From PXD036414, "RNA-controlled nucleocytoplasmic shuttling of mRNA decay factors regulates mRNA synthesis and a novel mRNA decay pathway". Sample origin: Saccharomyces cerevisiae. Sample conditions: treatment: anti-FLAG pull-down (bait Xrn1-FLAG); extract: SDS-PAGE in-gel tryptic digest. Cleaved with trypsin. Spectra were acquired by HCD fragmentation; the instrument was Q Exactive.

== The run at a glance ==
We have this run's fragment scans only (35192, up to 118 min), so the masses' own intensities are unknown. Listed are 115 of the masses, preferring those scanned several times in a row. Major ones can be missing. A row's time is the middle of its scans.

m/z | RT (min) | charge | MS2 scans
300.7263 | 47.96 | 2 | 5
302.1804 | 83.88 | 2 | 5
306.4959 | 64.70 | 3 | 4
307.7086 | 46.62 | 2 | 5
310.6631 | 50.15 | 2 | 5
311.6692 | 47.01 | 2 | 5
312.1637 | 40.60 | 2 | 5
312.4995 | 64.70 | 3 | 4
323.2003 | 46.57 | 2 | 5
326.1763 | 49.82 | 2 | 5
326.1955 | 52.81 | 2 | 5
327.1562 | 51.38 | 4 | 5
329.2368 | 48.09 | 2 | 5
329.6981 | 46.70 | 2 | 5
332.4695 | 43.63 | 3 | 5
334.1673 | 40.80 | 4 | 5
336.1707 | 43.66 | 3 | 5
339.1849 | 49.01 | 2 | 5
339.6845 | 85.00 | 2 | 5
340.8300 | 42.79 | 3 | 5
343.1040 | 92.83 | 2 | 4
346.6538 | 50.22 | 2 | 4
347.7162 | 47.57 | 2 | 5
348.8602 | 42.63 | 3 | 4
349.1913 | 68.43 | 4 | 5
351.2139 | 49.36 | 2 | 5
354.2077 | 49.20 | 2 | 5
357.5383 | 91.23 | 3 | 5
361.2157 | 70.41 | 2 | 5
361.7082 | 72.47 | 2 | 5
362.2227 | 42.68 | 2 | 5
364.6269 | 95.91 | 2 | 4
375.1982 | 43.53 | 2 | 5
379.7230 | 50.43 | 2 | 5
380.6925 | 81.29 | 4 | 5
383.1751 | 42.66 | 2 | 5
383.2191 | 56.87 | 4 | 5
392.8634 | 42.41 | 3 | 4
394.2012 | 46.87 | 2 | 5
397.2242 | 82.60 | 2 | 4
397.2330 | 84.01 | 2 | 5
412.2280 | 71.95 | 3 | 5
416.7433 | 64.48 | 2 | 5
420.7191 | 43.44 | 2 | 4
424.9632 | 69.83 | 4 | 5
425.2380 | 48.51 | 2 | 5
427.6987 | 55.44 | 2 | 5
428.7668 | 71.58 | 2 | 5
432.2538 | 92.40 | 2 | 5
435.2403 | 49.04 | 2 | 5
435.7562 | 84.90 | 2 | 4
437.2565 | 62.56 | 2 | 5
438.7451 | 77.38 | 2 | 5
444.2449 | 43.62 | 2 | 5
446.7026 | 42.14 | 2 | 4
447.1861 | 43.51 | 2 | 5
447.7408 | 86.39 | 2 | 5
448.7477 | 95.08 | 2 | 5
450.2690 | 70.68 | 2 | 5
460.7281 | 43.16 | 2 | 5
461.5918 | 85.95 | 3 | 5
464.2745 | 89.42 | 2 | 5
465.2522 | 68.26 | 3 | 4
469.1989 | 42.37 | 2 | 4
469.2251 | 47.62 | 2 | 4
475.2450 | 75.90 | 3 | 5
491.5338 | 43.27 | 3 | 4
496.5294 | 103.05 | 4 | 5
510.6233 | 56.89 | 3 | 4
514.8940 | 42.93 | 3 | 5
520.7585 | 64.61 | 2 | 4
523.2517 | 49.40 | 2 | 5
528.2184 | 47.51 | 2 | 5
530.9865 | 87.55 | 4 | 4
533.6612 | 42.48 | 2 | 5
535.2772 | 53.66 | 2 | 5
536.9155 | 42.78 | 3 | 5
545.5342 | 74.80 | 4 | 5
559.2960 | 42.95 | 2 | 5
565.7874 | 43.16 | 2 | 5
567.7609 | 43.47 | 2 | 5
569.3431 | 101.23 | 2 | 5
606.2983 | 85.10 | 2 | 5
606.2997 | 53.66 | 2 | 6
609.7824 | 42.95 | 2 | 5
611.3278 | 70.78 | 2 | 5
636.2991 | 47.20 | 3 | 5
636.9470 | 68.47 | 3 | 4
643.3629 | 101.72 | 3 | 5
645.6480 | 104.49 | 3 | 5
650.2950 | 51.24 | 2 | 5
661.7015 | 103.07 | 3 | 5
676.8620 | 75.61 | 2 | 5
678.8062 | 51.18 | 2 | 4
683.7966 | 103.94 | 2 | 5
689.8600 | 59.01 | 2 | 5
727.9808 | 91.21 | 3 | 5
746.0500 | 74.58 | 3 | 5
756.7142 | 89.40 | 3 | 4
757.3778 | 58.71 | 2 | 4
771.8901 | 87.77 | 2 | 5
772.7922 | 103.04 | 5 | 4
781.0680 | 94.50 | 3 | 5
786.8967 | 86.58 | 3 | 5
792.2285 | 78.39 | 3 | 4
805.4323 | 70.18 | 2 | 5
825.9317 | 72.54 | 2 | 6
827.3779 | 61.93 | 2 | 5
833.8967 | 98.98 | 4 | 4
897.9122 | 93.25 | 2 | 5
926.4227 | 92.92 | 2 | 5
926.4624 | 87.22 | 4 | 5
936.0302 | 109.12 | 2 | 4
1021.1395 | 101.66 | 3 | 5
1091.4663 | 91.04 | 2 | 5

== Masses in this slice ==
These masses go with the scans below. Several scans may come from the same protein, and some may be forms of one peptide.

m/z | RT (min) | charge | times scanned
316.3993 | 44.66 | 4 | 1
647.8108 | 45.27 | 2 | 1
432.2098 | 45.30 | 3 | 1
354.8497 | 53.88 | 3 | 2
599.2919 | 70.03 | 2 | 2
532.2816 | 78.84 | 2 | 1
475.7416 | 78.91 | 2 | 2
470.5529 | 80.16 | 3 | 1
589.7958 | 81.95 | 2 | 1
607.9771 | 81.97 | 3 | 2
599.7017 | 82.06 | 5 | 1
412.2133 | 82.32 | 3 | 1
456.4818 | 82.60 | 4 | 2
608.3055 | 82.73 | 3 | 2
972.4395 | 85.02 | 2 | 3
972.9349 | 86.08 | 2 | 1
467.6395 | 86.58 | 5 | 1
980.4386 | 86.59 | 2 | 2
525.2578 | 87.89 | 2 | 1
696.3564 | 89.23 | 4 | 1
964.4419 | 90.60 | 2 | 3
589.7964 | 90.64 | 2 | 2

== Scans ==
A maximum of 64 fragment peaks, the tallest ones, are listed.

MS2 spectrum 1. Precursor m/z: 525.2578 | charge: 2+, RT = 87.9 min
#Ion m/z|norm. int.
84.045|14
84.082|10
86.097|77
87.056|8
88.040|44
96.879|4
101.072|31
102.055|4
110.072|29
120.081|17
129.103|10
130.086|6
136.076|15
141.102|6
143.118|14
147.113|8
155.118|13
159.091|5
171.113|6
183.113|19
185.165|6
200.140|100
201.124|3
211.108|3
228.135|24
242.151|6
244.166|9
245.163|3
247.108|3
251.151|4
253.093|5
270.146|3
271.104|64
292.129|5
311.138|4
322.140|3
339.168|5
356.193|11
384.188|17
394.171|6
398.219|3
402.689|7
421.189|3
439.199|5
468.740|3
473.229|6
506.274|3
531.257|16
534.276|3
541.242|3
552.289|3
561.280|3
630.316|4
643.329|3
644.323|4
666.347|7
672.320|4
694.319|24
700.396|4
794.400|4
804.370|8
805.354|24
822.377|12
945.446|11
Peaks accounted for: 271.104: y2 +HD, 384.188: y3 +I, 531.257: y4 +F, 694.319: y5 +Y, 822.377: y6 +Q, 228.135: b2 +NL, 356.193: b3 +Q, 253.093: y2-H2O, 804.370: y6-H2O, 805.354: y6-NH3, 402.689: y6-H2O^2+, 211.108: b2-NH3, 339.168: b3-NH3, 87.056: a1, 200.140: a2, 242.151: internal LQ, 251.151: internal IH, 292.129: internal QY, 311.138: internal YF, 398.219: internal FIH, 439.199: internal QYF, 561.280: internal YFIH, 84.045: imm Q-NH3, 86.097: imm L/I, 88.040: imm D, 101.072: imm Q, 110.072: imm H, 120.081: imm F, 136.076: imm Y
Leading candidate: NLQYFIHD (0.99)
From: 5'-3' exoribonuclease 1 (XRN1, P22147)

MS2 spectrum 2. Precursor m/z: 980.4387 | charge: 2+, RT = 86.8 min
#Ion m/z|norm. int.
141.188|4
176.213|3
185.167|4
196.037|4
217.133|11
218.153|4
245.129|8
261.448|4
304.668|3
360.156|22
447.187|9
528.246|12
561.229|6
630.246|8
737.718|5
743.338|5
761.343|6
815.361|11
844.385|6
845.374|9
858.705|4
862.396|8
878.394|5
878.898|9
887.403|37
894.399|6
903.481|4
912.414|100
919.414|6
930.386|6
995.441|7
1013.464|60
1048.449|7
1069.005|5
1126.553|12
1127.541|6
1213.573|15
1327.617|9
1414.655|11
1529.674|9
Peaks accounted for: 218.153: y2 +AK, 528.246: y4 +FM[Dioxidation], 815.361: y7 +GTE, 912.414: y8 +P, 1013.464: y9 +T, 1126.553: y10 +I, 1213.573: y11 +S, 1327.617: y12 +N, 1414.655: y13 +S, 1529.674: y14 +D, 887.403: y16^2+ +PF, 1048.449: b10, 894.399: y8-H2O, 995.441: y9-H2O, 878.394: y16-H2O^2+, 878.898: y16-NH3^2+, 930.386: b9-NH3, 217.133: internal PF-CO, 245.129: internal PF, 360.156: internal PFD, 447.187: internal PFDS, 561.229: internal PFDSN
Leading candidate: GEPFDSNSITPGTEFM[Dioxidation]AK (0.90)
From: 5'-3' exoribonuclease 1 (XRN1, P22147)

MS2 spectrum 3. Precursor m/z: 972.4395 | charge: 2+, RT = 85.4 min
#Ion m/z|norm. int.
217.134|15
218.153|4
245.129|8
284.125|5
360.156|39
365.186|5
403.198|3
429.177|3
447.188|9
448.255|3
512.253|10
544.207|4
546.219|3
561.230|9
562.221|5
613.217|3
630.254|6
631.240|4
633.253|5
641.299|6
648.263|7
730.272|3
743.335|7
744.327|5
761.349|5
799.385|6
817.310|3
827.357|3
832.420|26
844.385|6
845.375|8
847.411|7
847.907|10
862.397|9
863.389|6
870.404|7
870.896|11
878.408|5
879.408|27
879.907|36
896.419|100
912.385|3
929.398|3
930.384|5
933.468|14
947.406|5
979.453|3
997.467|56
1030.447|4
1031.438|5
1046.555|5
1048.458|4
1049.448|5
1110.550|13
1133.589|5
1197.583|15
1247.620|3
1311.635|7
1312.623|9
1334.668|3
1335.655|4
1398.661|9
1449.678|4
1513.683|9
Against scan 2, the neutral mass is about 16.00 Da lighter. Shared peaks include scan 2's b10 and y2. Moved by the same mass: that scan's y4 to 512.253, y8 to 896.419, y9 to 997.467, y10 to 1110.550, y11 to 1197.583.
Peaks accounted for: 218.153: y2 +AK, 365.186: y3 +M[Oxidation], 512.253: y4 +F, 641.299: y5 +E, 896.419: y8 +PGT, 997.467: y9 +T, 1110.550: y10 +I, 1197.583: y11 +S, 1311.635: y12 +N, 1398.661: y13 +S, 1513.683: y14 +D, 879.408: y16^2+ +PF, 284.125: b3 +GEP, 546.219: b5 +FD, 633.253: b6 +S, 947.406: b9 +NSI, 1048.458: b10 +T, 448.255: y4-CH4SO, 832.420: y8-CH4SO, 878.408: y8-H2O, 933.468: y9-CH4SO, 979.453: y9-H2O, 1046.555: y10-CH4SO, 1133.589: y11-CH4SO, 1247.620: y12-CH4SO, 1334.668: y13-CH4SO, 847.411: y16-CH4SO^2+, 870.404: y16-H2O^2+, 870.896: y16-NH3^2+, 730.272: b7-NH3, 817.310: b8-NH3, 929.398: b9-H2O, 930.384: b9-NH3, 1030.447: b10-H2O, 1031.438: b10-NH3, 217.134: internal PF-CO, 245.129: internal PF, 360.156: internal PFD, 447.188: internal PFDS, 561.230: internal PFDSN, 648.263: internal PFDSNS, 847.907: y16-CH4SO^2+ isotope, 879.907: y16^2+ isotope
Leading candidate: GEPFDSNSITPGTEFM[Oxidation]AK (0.99)
From: 5'-3' exoribonuclease 1 (XRN1, P22147)

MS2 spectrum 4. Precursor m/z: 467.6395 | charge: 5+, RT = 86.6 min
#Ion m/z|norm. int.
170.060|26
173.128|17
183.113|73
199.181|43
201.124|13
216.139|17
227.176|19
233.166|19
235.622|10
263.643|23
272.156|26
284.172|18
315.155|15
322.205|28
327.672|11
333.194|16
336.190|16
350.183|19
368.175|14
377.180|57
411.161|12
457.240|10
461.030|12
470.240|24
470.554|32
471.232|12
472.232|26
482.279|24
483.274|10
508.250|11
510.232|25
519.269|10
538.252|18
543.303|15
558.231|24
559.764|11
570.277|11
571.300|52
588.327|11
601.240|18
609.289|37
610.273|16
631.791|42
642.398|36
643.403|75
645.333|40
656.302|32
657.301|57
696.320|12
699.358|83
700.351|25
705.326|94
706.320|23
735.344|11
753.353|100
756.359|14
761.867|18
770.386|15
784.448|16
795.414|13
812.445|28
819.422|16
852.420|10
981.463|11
Peaks accounted for: 284.172: y2 +HK, 470.240: y4 +GE, 235.622: y4^2+, 656.302: y6 +GE, 753.353: y7 +P, 377.180: y7^2+, 852.420: y8 +V, 981.463: y9 +E, 559.764: y10^2+ +H, 631.791: y12^2+ +SG, 705.326: y13^2+ +F, 470.554: y13^3+, 761.867: y14^2+ +I, 508.250: y14^3+, 472.232: b3 +WRE, 571.300: b4 +V, 699.358: b5 +Q, 350.183: b5^2+, 812.445: b6 +I, 735.344: y7-H2O, 368.175: y7-H2O^2+, 696.320: y13-H2O^2+, 795.414: b6-NH3, 543.303: a4, 784.448: a6, 199.181: internal II-CO, 227.176: internal II, 411.161: internal SGHE
Leading candidate: WREVQIIFSGHEVPGEGEHK (0.99)
From: 5'-3' exoribonuclease 1 (XRN1, P22147)

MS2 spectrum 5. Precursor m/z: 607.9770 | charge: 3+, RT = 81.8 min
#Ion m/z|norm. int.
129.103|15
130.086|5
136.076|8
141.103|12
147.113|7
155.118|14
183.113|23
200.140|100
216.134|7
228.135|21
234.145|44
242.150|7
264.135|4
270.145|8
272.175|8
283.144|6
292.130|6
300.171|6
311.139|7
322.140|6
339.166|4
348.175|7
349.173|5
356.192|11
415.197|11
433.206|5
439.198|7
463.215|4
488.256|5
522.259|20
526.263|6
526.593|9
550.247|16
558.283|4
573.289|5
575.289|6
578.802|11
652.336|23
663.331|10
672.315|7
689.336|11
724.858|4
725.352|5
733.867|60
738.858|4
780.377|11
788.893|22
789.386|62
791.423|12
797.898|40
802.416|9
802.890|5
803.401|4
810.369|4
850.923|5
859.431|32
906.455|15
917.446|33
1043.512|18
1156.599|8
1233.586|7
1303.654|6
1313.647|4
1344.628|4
Compared with scan 1, this peptide measures about 772.41 Da heavier. Recurring here: scan 1's b2 and b3. Moved by the same mass: that scan's y2 to 1043.512 (y9 here), y3 to 1156.599 (y10 here), y4 to 1303.654 (y11 here).
Peaks accounted for: 147.113: y1 +K, 234.145: y2 +S, 349.173: y3 +D, 463.215: y4 +N, 550.247: y5 +S, 663.331: y6 +I, 791.423: y7 +K, 906.455: y8 +D, 1043.512: y9 +H, 522.259: y9^2+, 1156.599: y10 +I, 578.802: y10^2+, 1303.654: y11 +F, 652.336: y11^2+, 733.867: y12^2+ +Y, 797.898: y13^2+ +Q, 228.135: b2 +NL, 356.192: b3 +Q, 129.103: y1-H2O, 130.086: y1-NH3, 216.134: y2-H2O, 724.858: y12-H2O^2+, 725.352: y12-NH3^2+, 788.893: y13-H2O^2+, 789.386: y13-NH3^2+, 339.166: b3-NH3, 200.140: a2, 242.150: internal LQ, 264.135: internal QY-CO, 283.144: internal YF-CO, 292.130: internal QY, 311.139: internal YF, 439.198: internal QYF, 136.076: imm Y
Leading candidate: NLQYFIHDKISNDSK (0.99)
From: 5'-3' exoribonuclease 1 (XRN1, P22147)

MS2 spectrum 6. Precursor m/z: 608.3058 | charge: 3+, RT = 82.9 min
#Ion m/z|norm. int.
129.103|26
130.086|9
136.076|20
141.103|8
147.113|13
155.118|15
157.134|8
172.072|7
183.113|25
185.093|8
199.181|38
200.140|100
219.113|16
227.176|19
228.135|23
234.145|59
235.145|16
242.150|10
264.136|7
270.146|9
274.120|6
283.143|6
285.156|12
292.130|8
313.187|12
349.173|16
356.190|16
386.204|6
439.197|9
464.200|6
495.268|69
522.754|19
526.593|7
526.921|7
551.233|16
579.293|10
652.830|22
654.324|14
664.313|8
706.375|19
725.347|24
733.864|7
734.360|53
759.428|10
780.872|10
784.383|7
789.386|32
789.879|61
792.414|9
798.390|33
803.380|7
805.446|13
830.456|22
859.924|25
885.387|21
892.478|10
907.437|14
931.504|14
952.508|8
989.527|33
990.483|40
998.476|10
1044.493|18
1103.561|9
Against scan 5, the neutral mass is about 0.99 Da heavier. Shared peaks include scan 5's b2, b3, y1, y2 and y3. Moved by the same mass: that scan's y4 to 464.200, y5 to 551.233, y6 to 664.313, y7 to 792.414, y8 to 907.437.
Peaks accounted for: 147.113: y1 +K, 234.145: y2 +S, 349.173: y3 +D, 464.200: y4 +N[Deamidated], 551.233: y5 +S, 664.313: y6 +I, 792.414: y7 +K, 907.437: y8 +D, 1044.493: y9 +H, 522.754: y9^2+, 579.293: y10^2+ +I, 652.830: y11^2+ +F, 734.360: y12^2+ +Y, 798.390: y13^2+ +Q, 228.135: b2 +NL, 356.190: b3 +Q, 129.103: y1-H2O, 130.086: y1-NH3, 725.347: y12-H2O^2+, 789.386: y13-H2O^2+, 789.879: y13-NH3^2+, 200.140: a2, 242.150: internal LQ, 264.136: internal QY-CO, 292.130: internal QY, 439.197: internal QYF, 136.076: imm Y
Leading candidate: NLQYFIHDKISN[Deamidated]DSK (0.99)
From: 5'-3' exoribonuclease 1 (XRN1, P22147)

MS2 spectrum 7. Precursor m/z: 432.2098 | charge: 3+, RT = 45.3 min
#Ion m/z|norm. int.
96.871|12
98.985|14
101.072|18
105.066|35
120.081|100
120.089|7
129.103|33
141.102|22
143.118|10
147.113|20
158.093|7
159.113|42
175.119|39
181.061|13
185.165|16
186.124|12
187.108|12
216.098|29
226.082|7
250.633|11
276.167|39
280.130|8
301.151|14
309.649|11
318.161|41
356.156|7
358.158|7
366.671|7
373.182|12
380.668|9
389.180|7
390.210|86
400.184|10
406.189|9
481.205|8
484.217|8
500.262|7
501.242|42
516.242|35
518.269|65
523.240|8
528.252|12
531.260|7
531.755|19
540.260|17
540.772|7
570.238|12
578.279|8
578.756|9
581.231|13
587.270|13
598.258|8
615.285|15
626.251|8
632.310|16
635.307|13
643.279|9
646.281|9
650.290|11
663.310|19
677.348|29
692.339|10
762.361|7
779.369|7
Peaks accounted for: 175.119: y1 +R, 276.167: y2 +T, 390.210: y3 +N, 518.269: y4 +Q, 632.310: y5 +N, 540.260: y8^2+ +K[Carbamidomethyl]DF, 216.098: b2 +SQ, 516.242: b4 +K[Carbamidomethyl]D, 663.310: b5 +F, 389.180: b6^2+ +N, 158.093: y1-NH3, 373.182: y3-NH3, 500.262: y4-H2O, 501.242: y4-NH3, 250.633: y4-H2O^2+, 615.285: y5-NH3, 762.361: y6-NH3, 531.260: y8-H2O^2+, 531.755: y8-NH3^2+, 646.281: b5-NH3, 380.668: b6-NH3^2+, 301.151: internal K[Carbamidomethyl]D, 101.072: imm Q, 120.081: imm F
Leading candidate: SQK[Carbamidomethyl]DFNQNTR (0.45) or SQKD[Carbamidomethyl]FNQNTR (0.25)
Positional isomers that this scan does not fully resolve.
From: 5'-3' exoribonuclease 1 (XRN1, P22147), if the peptide is right

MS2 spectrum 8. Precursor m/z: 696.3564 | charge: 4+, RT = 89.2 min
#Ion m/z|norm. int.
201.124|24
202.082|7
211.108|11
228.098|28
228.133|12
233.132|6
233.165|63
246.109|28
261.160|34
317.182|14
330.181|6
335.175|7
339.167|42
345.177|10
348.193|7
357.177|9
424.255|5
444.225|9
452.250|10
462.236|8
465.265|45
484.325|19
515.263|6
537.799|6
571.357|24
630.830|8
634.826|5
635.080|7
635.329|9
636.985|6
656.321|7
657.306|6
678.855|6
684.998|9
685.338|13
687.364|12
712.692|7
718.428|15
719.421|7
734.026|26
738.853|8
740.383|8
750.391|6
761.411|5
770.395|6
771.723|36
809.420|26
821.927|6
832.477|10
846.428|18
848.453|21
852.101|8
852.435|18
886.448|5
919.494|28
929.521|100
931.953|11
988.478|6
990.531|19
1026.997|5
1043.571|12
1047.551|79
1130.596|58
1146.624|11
Peaks accounted for: 537.799: y8^2+, 630.830: y10^2+ +GE, 515.263: y13^3+ +PGE, 821.927: y14^2+ +V, 886.448: y15^2+ +E, 636.985: y16^3+ +H, 1026.997: y18^2+ +SG, 684.998: y18^3+, 734.026: y19^3+ +F, 771.723: y20^3+ +I, 852.101: y22^3+ +QI, 357.177: b3 +EVQ, 211.108: b2-H2O, 339.167: b3-H2O, 452.250: b4-H2O, 201.124: a2, 330.181: internal IFS-H2O, 348.193: internal IFS, 685.338: y18^3+ isotope, 852.435: y22^3+ isotope
Leading candidate: EVQIIFSGHEVPGEGEHKIM[Oxidation]NFIR (0.99)
From: 5'-3' exoribonuclease 1 (XRN1, P22147)

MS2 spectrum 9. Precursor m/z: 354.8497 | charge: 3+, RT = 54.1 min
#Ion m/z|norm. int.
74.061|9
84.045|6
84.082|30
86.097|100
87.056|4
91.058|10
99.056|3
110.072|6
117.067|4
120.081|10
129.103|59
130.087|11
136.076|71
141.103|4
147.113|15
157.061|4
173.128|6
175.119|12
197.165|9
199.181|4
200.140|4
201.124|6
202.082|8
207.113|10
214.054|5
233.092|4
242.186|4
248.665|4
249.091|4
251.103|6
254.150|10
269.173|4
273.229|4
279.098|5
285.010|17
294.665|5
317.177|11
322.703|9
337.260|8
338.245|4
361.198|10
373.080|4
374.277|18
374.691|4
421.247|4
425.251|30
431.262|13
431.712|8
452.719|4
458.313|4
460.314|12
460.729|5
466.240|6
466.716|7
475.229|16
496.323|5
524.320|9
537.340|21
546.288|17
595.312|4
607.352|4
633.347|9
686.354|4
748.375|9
Peaks accounted for: 175.119: y1 +R, 361.198: y2 +W, 633.347: y4 +SK[Carbamidomethyl], 317.177: y4^2+, 748.375: y5 +D, 374.691: y5^2+, 431.712: y6^2+ +N, 475.229: y7^2+ +S, 201.124: b2 +IS, 466.716: y7-NH3^2+, 173.128: a2, 86.097: imm L/I, 87.056: imm N
Leading candidate: ISNDSK[Carbamidomethyl]WR (0.75)
From: 5'-3' exoribonuclease 1 (XRN1, P22147), if the peptide is right

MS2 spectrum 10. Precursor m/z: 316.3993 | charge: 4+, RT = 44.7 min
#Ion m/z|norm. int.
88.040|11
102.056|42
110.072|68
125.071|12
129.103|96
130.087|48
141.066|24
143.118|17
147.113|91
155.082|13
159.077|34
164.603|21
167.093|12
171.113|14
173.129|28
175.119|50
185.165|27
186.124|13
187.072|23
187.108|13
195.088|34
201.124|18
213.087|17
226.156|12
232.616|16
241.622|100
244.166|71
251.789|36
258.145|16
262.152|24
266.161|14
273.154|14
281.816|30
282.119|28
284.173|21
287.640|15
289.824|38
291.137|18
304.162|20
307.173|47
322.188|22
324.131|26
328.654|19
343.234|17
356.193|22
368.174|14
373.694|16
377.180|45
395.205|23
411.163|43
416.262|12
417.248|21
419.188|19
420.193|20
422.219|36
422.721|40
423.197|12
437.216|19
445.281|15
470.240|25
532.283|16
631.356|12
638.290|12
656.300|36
Against scan 4, the neutral mass is about 1071.59 Da lighter. The peaks in common include scan 4's y2, y4, y6 and y7^2+.
Peaks accounted for: 147.113: y1 +K, 284.173: y2 +H, 470.240: y4 +GE, 656.300: y6 +GE, 328.654: y6^2+, 377.180: y7^2+ +P, 251.789: y7^3+, 282.119: b3 +SGH, 411.163: b4 +E, 129.103: y1-H2O, 130.087: y1-NH3, 266.161: y2-H2O, 395.205: y3-H2O, 291.137: y5-H2O^2+, 638.290: y6-H2O, 368.174: y7-H2O^2+, 324.131: internal GHE, 423.197: internal GHEV, 102.056: imm E, 110.072: imm H
Leading candidate: SGHEVPGEGEHK (0.99)
From: 5'-3' exoribonuclease 1 (XRN1, P22147)

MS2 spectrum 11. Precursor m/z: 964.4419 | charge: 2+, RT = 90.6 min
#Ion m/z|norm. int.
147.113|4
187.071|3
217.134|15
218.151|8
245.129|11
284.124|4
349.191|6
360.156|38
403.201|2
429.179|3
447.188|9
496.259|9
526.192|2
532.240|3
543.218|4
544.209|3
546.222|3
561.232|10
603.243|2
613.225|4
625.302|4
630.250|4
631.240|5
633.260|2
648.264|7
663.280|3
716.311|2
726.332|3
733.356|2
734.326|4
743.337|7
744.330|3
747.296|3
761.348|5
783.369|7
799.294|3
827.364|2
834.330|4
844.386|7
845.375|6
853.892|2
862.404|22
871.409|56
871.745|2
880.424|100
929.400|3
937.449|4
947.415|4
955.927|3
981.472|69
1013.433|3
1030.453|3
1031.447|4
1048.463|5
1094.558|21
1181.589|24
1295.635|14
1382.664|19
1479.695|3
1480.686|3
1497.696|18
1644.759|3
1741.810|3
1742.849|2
Compared with scan 3, the neutral mass is about 16.00 Da lighter. The peaks in common include that scan's b3, b5, b9, b10 and y2. Shifted by that mass: that scan's y3 to 349.191, y4 to 496.259, y5 to 625.302, y8 to 880.424, y9 to 981.472.
Peaks accounted for: 147.113: y1 +K, 218.151: y2 +A, 349.191: y3 +M, 496.259: y4 +F, 625.302: y5 +E, 783.369: y7 +GT, 880.424: y8 +P, 981.472: y9 +T, 1094.558: y10 +I, 1181.589: y11 +S, 1295.635: y12 +N, 1382.664: y13 +S, 1497.696: y14 +D, 1644.759: y15 +F, 1741.810: y16 +P, 871.409: y16^2+, 187.071: b2 +GE, 284.124: b3 +P, 546.222: b5 +FD, 747.296: b7 +SN, 834.330: b8 +S, 947.415: b9 +I, 1048.463: b10 +T, 929.400: b9-H2O, 1030.453: b10-H2O, 955.927: precursor-NH3^2+, 217.134: internal PF-CO, 245.129: internal PF, 360.156: internal PFD, 447.188: internal PFDS, 532.240: internal PGTEF, 561.232: internal PFDSN, 648.264: internal PFDSNS, 663.280: internal PGTEFM
Leading candidate: GEPFDSNSITPGTEFMAK (0.99)
From: 5'-3' exoribonuclease 1 (XRN1, P22147)

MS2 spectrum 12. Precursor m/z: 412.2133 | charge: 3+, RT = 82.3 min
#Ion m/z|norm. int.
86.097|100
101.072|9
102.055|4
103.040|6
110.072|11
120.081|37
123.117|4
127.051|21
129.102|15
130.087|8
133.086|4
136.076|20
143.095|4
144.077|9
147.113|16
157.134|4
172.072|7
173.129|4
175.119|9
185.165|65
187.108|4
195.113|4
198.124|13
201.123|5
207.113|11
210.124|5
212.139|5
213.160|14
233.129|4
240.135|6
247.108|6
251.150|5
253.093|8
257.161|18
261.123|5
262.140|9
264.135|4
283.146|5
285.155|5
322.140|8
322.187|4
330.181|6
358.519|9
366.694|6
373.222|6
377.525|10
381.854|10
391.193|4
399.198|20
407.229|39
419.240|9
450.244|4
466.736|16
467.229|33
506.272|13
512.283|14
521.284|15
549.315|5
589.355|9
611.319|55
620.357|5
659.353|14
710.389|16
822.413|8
Peaks accounted for: 147.113: y1 +K, 262.140: y2 +D, 399.198: y3 +H, 512.283: y4 +I, 659.353: y5 +F, 330.181: y5^2+, 822.413: y6 +Y, 172.072: b1 +[Carbamidomethyl]-N, 285.155: b2 +L, 129.102: y1-H2O, 130.087: y1-NH3, 466.736: y7-H2O^2+, 467.229: y7-NH3^2+, 144.077: a1, 257.161: a2, 251.150: internal IH, 253.093: internal HD, 86.097: imm L/I, 101.072: imm Q, 110.072: imm H, 120.081: imm F, 136.076: imm Y
Leading candidate: [Carbamidomethyl]-NLQYFIHDK (0.85)
From: 5'-3' exoribonuclease 1 (XRN1, P22147)

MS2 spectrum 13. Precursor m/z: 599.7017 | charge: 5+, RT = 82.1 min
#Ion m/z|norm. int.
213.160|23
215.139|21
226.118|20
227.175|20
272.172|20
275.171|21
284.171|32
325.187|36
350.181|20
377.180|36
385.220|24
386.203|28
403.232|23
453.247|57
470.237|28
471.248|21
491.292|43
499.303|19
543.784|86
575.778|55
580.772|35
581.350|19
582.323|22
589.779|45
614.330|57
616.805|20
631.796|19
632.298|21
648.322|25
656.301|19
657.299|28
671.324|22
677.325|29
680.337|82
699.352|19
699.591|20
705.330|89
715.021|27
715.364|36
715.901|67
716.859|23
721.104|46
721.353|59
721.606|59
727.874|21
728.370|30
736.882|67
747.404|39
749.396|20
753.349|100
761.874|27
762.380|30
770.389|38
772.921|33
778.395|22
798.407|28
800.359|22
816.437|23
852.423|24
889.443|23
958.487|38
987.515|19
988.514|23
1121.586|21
Peaks accounted for: 284.171: y2 +HK, 470.237: y4 +GE, 656.301: y6 +GE, 753.349: y7 +P, 377.180: y7^2+, 852.423: y8 +V, 631.796: y12^2+, 705.330: y13^2+ +F, 761.874: y14^2+ +I, 680.337: b11^2+, 736.882: b12^2+ +I, 715.021: b18^3+, 1121.586: b19^2+ +V, 671.324: b11-H2O^2+, 727.874: b12-H2O^2+, 728.370: b12-NH3^2+, 385.220: internal REV, 632.298: y12^2+ isotope, 762.380: y14^2+ isotope
Leading candidate: ISNDSKW[Oxidation]REVQIIFSGHEVPGEGEHK (0.35)
From: 5'-3' exoribonuclease 1 (XRN1, P22147), if the peptide is right

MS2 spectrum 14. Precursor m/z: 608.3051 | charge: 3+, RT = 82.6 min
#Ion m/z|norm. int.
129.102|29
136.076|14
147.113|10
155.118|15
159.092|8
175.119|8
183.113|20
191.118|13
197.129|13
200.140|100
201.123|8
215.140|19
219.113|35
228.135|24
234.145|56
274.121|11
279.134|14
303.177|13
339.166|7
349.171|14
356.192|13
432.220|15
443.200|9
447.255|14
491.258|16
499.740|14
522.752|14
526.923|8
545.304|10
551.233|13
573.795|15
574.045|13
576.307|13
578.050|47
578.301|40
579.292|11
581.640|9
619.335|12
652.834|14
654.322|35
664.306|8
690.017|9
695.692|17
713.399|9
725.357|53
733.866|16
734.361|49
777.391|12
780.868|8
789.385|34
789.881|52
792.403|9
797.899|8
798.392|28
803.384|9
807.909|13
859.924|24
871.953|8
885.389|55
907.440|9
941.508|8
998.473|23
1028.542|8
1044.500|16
Same precursor as scan 6 and at about the same time. Shared peaks include that scan's y7, y8, y9, y9^2+, y10^2+, y11^2+, y12^2+ and y13^2+.
Peaks accounted for: 147.113: y1 +K, 234.145: y2 +S, 349.171: y3 +D, 551.233: y5 +SN[Deamidated], 664.306: y6 +I, 792.403: y7 +K, 907.440: y8 +D, 1044.500: y9 +H, 522.752: y9^2+, 579.292: y10^2+ +I, 652.834: y11^2+ +F, 734.361: y12^2+ +Y, 798.392: y13^2+ +Q, 228.135: b2 +NL, 356.192: b3 +Q, 129.102: y1-H2O, 725.357: y12-H2O^2+, 789.385: y13-H2O^2+, 789.881: y13-NH3^2+, 339.166: b3-NH3, 200.140: a2, 183.113: internal IS-H2O, 201.123: internal IS, 136.076: imm Y
Leading candidate: NLQYFIHDKISN[Deamidated]DSK (0.98)
From: 5'-3' exoribonuclease 1 (XRN1, P22147)

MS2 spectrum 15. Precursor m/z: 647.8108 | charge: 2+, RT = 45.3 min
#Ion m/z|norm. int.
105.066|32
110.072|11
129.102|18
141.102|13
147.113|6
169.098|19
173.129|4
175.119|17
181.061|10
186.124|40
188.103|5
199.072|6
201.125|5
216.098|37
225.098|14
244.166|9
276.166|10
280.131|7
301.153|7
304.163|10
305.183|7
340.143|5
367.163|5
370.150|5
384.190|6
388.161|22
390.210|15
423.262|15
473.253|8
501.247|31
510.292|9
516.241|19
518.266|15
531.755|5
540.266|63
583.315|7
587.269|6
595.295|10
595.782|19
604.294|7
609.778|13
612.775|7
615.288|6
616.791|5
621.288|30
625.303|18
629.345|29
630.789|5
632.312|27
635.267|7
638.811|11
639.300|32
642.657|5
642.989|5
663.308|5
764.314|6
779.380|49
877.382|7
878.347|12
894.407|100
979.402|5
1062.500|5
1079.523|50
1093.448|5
Peaks accounted for: 175.119: y1 +R, 276.166: y2 +T, 390.210: y3 +N, 518.266: y4 +Q, 632.312: y5 +N, 779.380: y6 +F, 894.407: y7 +D, 1079.523: y8 +K[Carbamidomethyl], 540.266: y8^2+, 604.294: y9^2+ +Q, 216.098: b2 +SQ, 516.241: b4 +K[Carbamidomethyl]D, 663.308: b5 +F, 501.247: y4-NH3, 615.288: y5-NH3, 877.382: y7-NH3, 1062.500: y8-NH3, 531.755: y8-NH3^2+, 595.295: y9-H2O^2+, 595.782: y9-NH3^2+, 199.072: b2-NH3, 384.190: b3-NH3, 188.103: a2, 638.811: precursor-H2O^2+, 639.300: precursor-NH3^2+, 301.153: internal K[Carbamidomethyl]D
Leading candidate: SQK[Carbamidomethyl]DFNQNTR (0.90)
From: 5'-3' exoribonuclease 1 (XRN1, P22147)

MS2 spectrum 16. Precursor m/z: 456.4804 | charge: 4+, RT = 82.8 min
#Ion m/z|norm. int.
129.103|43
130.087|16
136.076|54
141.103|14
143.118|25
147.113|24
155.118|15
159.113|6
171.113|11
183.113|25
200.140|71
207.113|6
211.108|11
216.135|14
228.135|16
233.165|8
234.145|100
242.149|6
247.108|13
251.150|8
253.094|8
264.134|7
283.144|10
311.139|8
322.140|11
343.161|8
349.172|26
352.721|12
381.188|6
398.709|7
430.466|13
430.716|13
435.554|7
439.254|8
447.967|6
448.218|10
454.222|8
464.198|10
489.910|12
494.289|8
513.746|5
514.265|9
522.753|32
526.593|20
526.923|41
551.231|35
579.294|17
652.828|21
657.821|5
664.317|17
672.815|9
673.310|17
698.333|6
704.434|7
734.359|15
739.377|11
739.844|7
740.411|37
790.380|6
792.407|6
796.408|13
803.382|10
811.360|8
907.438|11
Same neutral mass as scan 14, at another charge and at about the same time. Shared peaks include that scan's y5, y6, y7, y8, y9^2+, y10^2+, y11^2+ and y12^2+.
Peaks accounted for: 147.113: y1 +K, 234.145: y2 +S, 349.172: y3 +D, 464.198: y4 +N[Deamidated], 551.231: y5 +S, 664.317: y6 +I, 792.407: y7 +K, 907.438: y8 +D, 454.222: y8^2+, 522.753: y9^2+ +H, 579.294: y10^2+ +I, 652.828: y11^2+ +F, 435.554: y11^3+, 734.359: y12^2+ +Y, 489.910: y12^3+, 228.135: b2 +NL, 129.103: y1-H2O, 130.087: y1-NH3, 216.135: y2-H2O, 513.746: y9-H2O^2+, 211.108: b2-NH3, 200.140: a2, 242.149: internal LQ, 251.150: internal IH, 253.094: internal HD, 283.144: internal YF-CO, 311.139: internal YF, 381.188: internal HDK, 136.076: imm Y
Leading candidate: NLQYFIHDKISN[Deamidated]DSK (0.99)
From: 5'-3' exoribonuclease 1 (XRN1, P22147)

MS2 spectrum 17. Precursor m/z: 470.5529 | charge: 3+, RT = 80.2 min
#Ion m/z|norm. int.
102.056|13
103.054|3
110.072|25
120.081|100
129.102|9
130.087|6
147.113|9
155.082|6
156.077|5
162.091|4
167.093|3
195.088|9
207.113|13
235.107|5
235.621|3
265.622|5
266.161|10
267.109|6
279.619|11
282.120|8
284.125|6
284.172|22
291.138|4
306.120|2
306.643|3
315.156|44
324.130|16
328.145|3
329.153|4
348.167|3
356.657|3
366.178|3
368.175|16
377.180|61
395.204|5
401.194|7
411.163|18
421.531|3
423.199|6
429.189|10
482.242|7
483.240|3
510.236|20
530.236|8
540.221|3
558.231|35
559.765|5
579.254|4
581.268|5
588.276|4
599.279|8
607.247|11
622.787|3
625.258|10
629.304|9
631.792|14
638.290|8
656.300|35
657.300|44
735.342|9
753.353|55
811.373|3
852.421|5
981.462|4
Compared with scan 10, the neutral mass is about 147.07 Da heavier. Shared peaks include that scan's y1, y2, y6 and y7^2+. Moved by the same mass: that scan's b3 to 429.189 (b4 here), b4 to 558.231 (b5 here).
Peaks accounted for: 147.113: y1 +K, 284.172: y2 +H, 207.113: y3^2+ +E, 235.621: y4^2+ +G, 599.279: y5 +E, 656.300: y6 +G, 753.353: y7 +P, 377.180: y7^2+, 852.421: y8 +V, 981.462: y9 +E, 559.765: y10^2+ +H, 588.276: y11^2+ +G, 631.792: y12^2+ +S, 421.531: y12^3+, 235.107: b2 +FS, 429.189: b4 +GH, 558.231: b5 +E, 279.619: b5^2+, 657.300: b6 +V, 329.153: b6^2+, 811.373: b8 +PG, 129.102: y1-H2O, 130.087: y1-NH3, 266.161: y2-H2O, 395.204: y3-H2O, 581.268: y5-H2O, 291.138: y5-H2O^2+, 638.290: y6-H2O, 735.342: y7-H2O, 368.175: y7-H2O^2+, 622.787: y12-H2O^2+, 540.221: b5-H2O, 401.194: a4, 530.236: a5, 629.304: a6, 155.082: internal PG, 167.093: internal GH-CO, 195.088: internal GH, 267.109: internal HE, 282.120: internal SGH, 284.125: internal PGE, 306.120: internal GHE-H2O, 324.130: internal GHE, 348.167: internal HEV-H2O, 366.178: internal HEV, 411.163: internal SGHE, 423.199: internal GHEV, 607.247: internal PGEGEH, 102.056: imm E, 110.072: imm H, 120.081: imm F
Leading candidate: FSGHEVPGEGEHK (0.99)
From: 5'-3' exoribonuclease 1 (XRN1, P22147)

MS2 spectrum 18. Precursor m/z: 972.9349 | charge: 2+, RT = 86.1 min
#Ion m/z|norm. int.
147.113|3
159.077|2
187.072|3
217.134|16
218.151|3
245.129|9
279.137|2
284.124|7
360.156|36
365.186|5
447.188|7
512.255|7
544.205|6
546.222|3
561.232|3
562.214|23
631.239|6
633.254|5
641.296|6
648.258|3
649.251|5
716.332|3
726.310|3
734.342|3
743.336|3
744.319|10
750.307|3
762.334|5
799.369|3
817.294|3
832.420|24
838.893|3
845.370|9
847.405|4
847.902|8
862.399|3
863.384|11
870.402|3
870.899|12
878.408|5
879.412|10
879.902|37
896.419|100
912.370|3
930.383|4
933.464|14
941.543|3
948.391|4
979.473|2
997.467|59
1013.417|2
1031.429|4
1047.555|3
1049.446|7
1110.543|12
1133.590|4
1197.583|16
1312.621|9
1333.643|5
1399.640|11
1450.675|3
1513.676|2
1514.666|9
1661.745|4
Relative to scan 3, this peptide measures about 0.99 Da heavier. The peaks in common include scan 3's y2, y3, y4, y5, y8, y9, y10 and y11. Moved by the same mass: that scan's b9 to 948.391, b10 to 1049.446, y12 to 1312.621, y13 to 1399.640, y14 to 1514.666.
Peaks accounted for: 147.113: y1 +K, 218.151: y2 +A, 365.186: y3 +M[Oxidation], 512.255: y4 +F, 641.296: y5 +E, 799.369: y7 +GT, 896.419: y8 +P, 997.467: y9 +T, 1110.543: y10 +I, 1197.583: y11 +S, 1312.621: y12 +N[Deamidated], 1399.640: y13 +S, 1514.666: y14 +D, 1661.745: y15 +F, 879.902: y16^2+ +P, 187.072: b2 +GE, 284.124: b3 +P, 546.222: b5 +FD, 633.254: b6 +S, 948.391: b9 +N[Deamidated]SI, 1049.446: b10 +T, 832.420: y8-CH4SO, 878.408: y8-H2O, 933.464: y9-CH4SO, 1133.590: y11-CH4SO, 1450.675: y14-CH4SO, 847.902: y16-CH4SO^2+, 870.899: y16-H2O^2+, 817.294: b8-H2O, 930.383: b9-H2O, 1031.429: b10-H2O, 159.077: a2, 217.134: internal PF-CO, 245.129: internal PF, 360.156: internal PFD, 447.188: internal PFDS, 562.214: internal PFDSN[Deamidated], 649.251: internal PFDSN[Deamidated]S
Leading candidate: GEPFDSN[Deamidated]SITPGTEFM[Oxidation]AK (0.99)
From: 5'-3' exoribonuclease 1 (XRN1, P22147)

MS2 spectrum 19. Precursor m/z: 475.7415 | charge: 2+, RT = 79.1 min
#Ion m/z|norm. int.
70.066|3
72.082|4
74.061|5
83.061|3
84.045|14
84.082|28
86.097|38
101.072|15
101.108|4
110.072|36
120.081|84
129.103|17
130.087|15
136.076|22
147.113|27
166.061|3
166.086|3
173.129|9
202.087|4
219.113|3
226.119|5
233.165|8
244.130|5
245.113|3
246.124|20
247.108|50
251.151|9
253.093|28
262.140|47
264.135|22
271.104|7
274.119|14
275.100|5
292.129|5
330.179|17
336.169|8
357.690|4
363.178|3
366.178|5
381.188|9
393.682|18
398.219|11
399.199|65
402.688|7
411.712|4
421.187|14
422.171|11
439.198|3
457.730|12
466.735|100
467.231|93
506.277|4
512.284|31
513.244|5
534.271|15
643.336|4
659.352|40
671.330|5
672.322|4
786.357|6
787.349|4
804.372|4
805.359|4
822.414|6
Against scan 12, the neutral mass is about 284.15 Da lighter. Shared peaks include scan 12's y1, y2, y3, y4, y5, y5^2+ and y6.
Peaks accounted for: 147.113: y1 +K, 262.140: y2 +D, 399.199: y3 +H, 512.284: y4 +I, 659.352: y5 +F, 330.179: y5^2+, 822.414: y6 +Y, 411.712: y6^2+, 292.129: b2 +QY, 439.198: b3 +F, 804.372: b6 +IHD, 402.688: b6^2+, 129.103: y1-H2O, 130.087: y1-NH3, 244.130: y2-H2O, 245.113: y2-NH3, 381.188: y3-H2O, 274.119: b2-H2O, 275.100: b2-NH3, 421.187: b3-H2O, 422.171: b3-NH3, 534.271: b4-H2O, 671.330: b5-H2O, 672.322: b5-NH3, 336.169: b5-H2O^2+, 786.357: b6-H2O, 787.349: b6-NH3, 393.682: b6-H2O^2+, 101.072: a1, 264.135: a2, 466.735: precursor-H2O^2+, 467.231: precursor-NH3^2+, 251.151: internal IH, 253.093: internal HD, 366.178: internal IHD, 398.219: internal FIH, 513.244: internal FIHD, 84.045: imm Q-NH3, 84.082: imm K-NH3, 86.097: imm L/I, 101.108: imm K, 110.072: imm H, 120.081: imm F, 136.076: imm Y
Leading candidate: QYFIHDK (0.99)
From: 5'-3' exoribonuclease 1 (XRN1, P22147)

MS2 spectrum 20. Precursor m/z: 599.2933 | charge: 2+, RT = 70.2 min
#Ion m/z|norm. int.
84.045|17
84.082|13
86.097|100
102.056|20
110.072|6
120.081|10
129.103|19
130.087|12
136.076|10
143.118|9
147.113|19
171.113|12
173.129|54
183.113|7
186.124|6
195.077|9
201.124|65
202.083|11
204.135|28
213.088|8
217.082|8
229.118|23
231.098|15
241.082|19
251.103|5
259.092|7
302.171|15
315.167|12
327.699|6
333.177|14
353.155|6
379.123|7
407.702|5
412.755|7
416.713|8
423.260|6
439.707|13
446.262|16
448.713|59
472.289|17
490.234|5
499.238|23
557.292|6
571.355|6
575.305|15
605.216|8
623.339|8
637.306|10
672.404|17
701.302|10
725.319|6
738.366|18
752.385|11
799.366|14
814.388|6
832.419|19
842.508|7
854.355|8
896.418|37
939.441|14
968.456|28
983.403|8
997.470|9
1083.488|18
Compared with scan 3, this peptide measures about 746.29 Da lighter. The peaks in common include scan 3's y8 and y9. Moved by the same mass: scan 3's b10 to 302.171 (b3 here).
Peaks accounted for: 147.113: y1 +K, 799.366: y7, 896.418: y8 +P, 448.713: y8^2+, 997.470: y9 +T, 499.238: y9^2+, 201.124: b2 +SI, 302.171: b3 +T, 557.292: b6 +PGT, 129.103: y1-H2O, 130.087: y1-NH3, 725.319: y6-NH3, 832.419: y8-CH4SO, 416.713: y8-CH4SO^2+, 439.707: y8-H2O^2+, 490.234: y9-H2O^2+, 183.113: b2-H2O, 173.129: a2, 213.088: internal TE-H2O, 231.098: internal TE, 84.045: imm E-H2O, 84.082: imm K-NH3, 86.097: imm L/I, 102.056: imm E, 120.081: imm F
Leading candidate: SITPGTEFM[Oxidation]AK (0.99)
From: 5'-3' exoribonuclease 1 (XRN1, P22147)

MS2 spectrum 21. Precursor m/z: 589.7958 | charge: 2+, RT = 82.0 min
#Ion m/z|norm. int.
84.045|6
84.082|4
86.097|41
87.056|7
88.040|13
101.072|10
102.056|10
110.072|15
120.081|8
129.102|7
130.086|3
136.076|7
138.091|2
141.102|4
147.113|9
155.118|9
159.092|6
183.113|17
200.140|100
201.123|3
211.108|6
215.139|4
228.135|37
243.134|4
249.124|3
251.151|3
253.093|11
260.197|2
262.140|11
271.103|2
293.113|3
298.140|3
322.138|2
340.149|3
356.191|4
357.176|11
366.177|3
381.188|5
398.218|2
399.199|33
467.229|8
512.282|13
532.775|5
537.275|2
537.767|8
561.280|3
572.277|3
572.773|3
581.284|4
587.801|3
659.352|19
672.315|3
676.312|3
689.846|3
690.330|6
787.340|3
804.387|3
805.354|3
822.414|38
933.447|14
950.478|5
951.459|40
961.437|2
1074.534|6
Compared with scan 12, the neutral mass is about 56.04 Da lighter. Shared peaks include scan 12's y1, y2, y3, y4, y5 and y6.
Peaks accounted for: 147.113: y1 +K, 262.140: y2 +D, 399.199: y3 +H, 512.282: y4 +I, 659.352: y5 +F, 822.414: y6 +Y, 951.459: y7 +Q[Deamidated], 532.775: y8^2+ +L, 228.135: b2 +NL, 357.176: b3 +Q[Deamidated], 129.102: y1-H2O, 130.086: y1-NH3, 381.188: y3-H2O, 933.447: y7-H2O, 467.229: y7-H2O^2+, 211.108: b2-NH3, 340.149: b3-NH3, 87.056: a1, 200.140: a2, 581.284: precursor-NH3^2+, 215.139: internal LQ[Deamidated]-CO, 243.134: internal LQ[Deamidated], 251.151: internal IH, 253.093: internal HD, 293.113: internal Q[Deamidated]Y, 366.177: internal IHD, 398.218: internal FIH, 561.280: internal YFIH, 84.082: imm K-NH3, 86.097: imm L/I, 88.040: imm D, 110.072: imm H, 120.081: imm F, 136.076: imm Y
Leading candidate: NLQ[Deamidated]YFIHDK (0.99)
From: 5'-3' exoribonuclease 1 (XRN1, P22147)

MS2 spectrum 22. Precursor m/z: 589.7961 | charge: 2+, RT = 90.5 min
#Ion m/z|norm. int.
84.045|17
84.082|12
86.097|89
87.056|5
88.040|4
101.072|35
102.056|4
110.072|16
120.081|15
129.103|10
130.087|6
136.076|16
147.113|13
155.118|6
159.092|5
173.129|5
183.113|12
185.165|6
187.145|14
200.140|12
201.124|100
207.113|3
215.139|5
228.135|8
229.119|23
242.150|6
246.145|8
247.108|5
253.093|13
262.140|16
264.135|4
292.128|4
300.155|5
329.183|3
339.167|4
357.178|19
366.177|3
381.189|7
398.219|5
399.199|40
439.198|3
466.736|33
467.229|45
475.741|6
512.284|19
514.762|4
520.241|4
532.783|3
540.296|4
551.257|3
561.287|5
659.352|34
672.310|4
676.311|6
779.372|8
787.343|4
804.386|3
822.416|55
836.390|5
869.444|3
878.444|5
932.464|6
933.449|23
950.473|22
Same precursor as scan 21, but 9 min later. A modification may sit on another residue here, which would move the fragments between the two sites. Shared peaks include scan 21's b3, y1, y2, y3, y4, y5 and y6.
Peaks accounted for: 147.113: y1 +K, 262.140: y2 +D, 399.199: y3 +H, 512.284: y4 +I, 659.352: y5 +F, 822.416: y6 +Y, 950.473: y7 +Q, 475.741: y7^2+, 229.119: b2 +N[Deamidated]L, 357.178: b3 +Q, 520.241: b4 +Y, 129.103: y1-H2O, 130.087: y1-NH3, 381.189: y3-H2O, 932.464: y7-H2O, 933.449: y7-NH3, 466.736: y7-H2O^2+, 467.229: y7-NH3^2+, 339.167: b3-H2O, 88.040: a1, 201.124: a2, 329.183: a3, 242.150: internal LQ, 253.093: internal HD, 264.135: internal QY-CO, 292.128: internal QY, 366.177: internal IHD, 398.219: internal FIH, 439.198: internal QYF, 84.045: imm Q-NH3, 84.082: imm K-NH3, 86.097: imm L/I, 101.072: imm Q, 110.072: imm H, 120.081: imm F, 136.076: imm Y
Leading candidate: N[Deamidated]LQYFIHDK (0.95)
From: 5'-3' exoribonuclease 1 (XRN1, P22147)

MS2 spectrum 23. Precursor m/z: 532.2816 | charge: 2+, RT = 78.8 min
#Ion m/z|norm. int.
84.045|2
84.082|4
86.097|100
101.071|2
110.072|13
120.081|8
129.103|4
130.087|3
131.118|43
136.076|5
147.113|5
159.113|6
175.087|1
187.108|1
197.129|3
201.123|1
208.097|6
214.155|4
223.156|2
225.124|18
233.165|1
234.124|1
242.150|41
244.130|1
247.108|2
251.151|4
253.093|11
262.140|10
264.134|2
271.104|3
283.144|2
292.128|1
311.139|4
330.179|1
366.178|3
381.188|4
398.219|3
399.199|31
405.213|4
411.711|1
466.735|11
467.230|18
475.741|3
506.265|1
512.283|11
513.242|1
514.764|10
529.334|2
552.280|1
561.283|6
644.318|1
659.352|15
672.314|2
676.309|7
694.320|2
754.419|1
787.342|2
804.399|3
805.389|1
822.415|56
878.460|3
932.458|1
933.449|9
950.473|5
Compared with scan 19, the neutral mass is about 113.08 Da heavier. Recurring here: scan 19's y1, y2, y3, y4, y5, y5^2+, y6 and y6^2+. Moved by the same mass: scan 19's b2 to 405.213 (b3 here), b3 to 552.280 (b4 here).
Peaks accounted for: 147.113: y1 +K, 262.140: y2 +D, 399.199: y3 +H, 512.283: y4 +I, 659.352: y5 +F, 330.179: y5^2+, 822.415: y6 +Y, 411.711: y6^2+, 950.473: y7 +Q, 475.741: y7^2+, 242.150: b2 +LQ, 405.213: b3 +Y, 552.280: b4 +F, 129.103: y1-H2O, 130.087: y1-NH3, 244.130: y2-H2O, 381.188: y3-H2O, 804.399: y6-H2O, 805.389: y6-NH3, 932.458: y7-H2O, 933.449: y7-NH3, 466.735: y7-H2O^2+, 467.230: y7-NH3^2+, 225.124: b2-NH3, 214.155: a2, 223.156: internal IH-CO, 251.151: internal IH, 253.093: internal HD, 264.134: internal QY-CO, 283.144: internal YF-CO, 292.128: internal QY, 311.139: internal YF, 366.178: internal IHD, 398.219: internal FIH, 513.242: internal FIHD, 561.283: internal YFIH, 84.045: imm Q-NH3, 84.082: imm K-NH3, 86.097: imm L/I, 101.071: imm Q, 110.072: imm H, 120.081: imm F, 136.076: imm Y
Leading candidate: LQYFIHDK (0.99)
From: 5'-3' exoribonuclease 1 (XRN1, P22147)

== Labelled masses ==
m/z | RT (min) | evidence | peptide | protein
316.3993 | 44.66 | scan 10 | SGHEVPGEGEHK | XRN1
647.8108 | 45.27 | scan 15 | SQK[Carbamidomethyl]DFNQNTR | XRN1
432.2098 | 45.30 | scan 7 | SQK[Carbamidomethyl]DFNQNTR (only a guess) | XRN1, if the peptide is right
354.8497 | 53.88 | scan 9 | ISNDSK[Carbamidomethyl]WR (uncertain) | XRN1, if the peptide is right
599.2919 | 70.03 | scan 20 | SITPGTEFM[Oxidation]AK | XRN1
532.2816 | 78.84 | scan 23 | LQYFIHDK | XRN1
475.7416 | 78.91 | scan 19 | QYFIHDK | XRN1
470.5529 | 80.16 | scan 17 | FSGHEVPGEGEHK | XRN1
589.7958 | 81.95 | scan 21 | NLQ[Deamidated]YFIHDK | XRN1
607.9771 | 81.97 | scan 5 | NLQYFIHDKISNDSK | XRN1
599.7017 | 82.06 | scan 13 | ISNDSKW[Oxidation]REVQIIFSGHEVPGEGEHK (only a guess) | XRN1, if the peptide is right
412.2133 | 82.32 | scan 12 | [Carbamidomethyl]-NLQYFIHDK | XRN1
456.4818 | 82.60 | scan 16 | NLQYFIHDKISN[Deamidated]DSK | XRN1
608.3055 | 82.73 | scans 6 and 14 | NLQYFIHDKISN[Deamidated]DSK | XRN1
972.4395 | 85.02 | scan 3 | GEPFDSNSITPGTEFM[Oxidation]AK | XRN1
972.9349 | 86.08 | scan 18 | GEPFDSN[Deamidated]SITPGTEFM[Oxidation]AK | XRN1
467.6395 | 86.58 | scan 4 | WREVQIIFSGHEVPGEGEHK | XRN1
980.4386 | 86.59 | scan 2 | GEPFDSNSITPGTEFM[Dioxidation]AK | XRN1
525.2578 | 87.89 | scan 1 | NLQYFIHD | XRN1
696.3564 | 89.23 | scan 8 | EVQIIFSGHEVPGEGEHKIM[Oxidation]NFIR | XRN1
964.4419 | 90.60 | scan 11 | GEPFDSNSITPGTEFMAK | XRN1
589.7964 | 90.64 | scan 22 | N[Deamidated]LQYFIHDK | XRN1

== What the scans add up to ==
- Scans 1, 2, 3, 4, 5, 6, 8, 10, 11, 12, 14, 15, 16, 17, 18, 19, 20, 21, 22 and 23: 12 peptides of 5'-3' exoribonuclease 1 (XRN1, P22147). These scans cover residues 125-142, 146-186 and 190-199 of its 1528 residues. Scans 7, 9 and 13 may belong here too.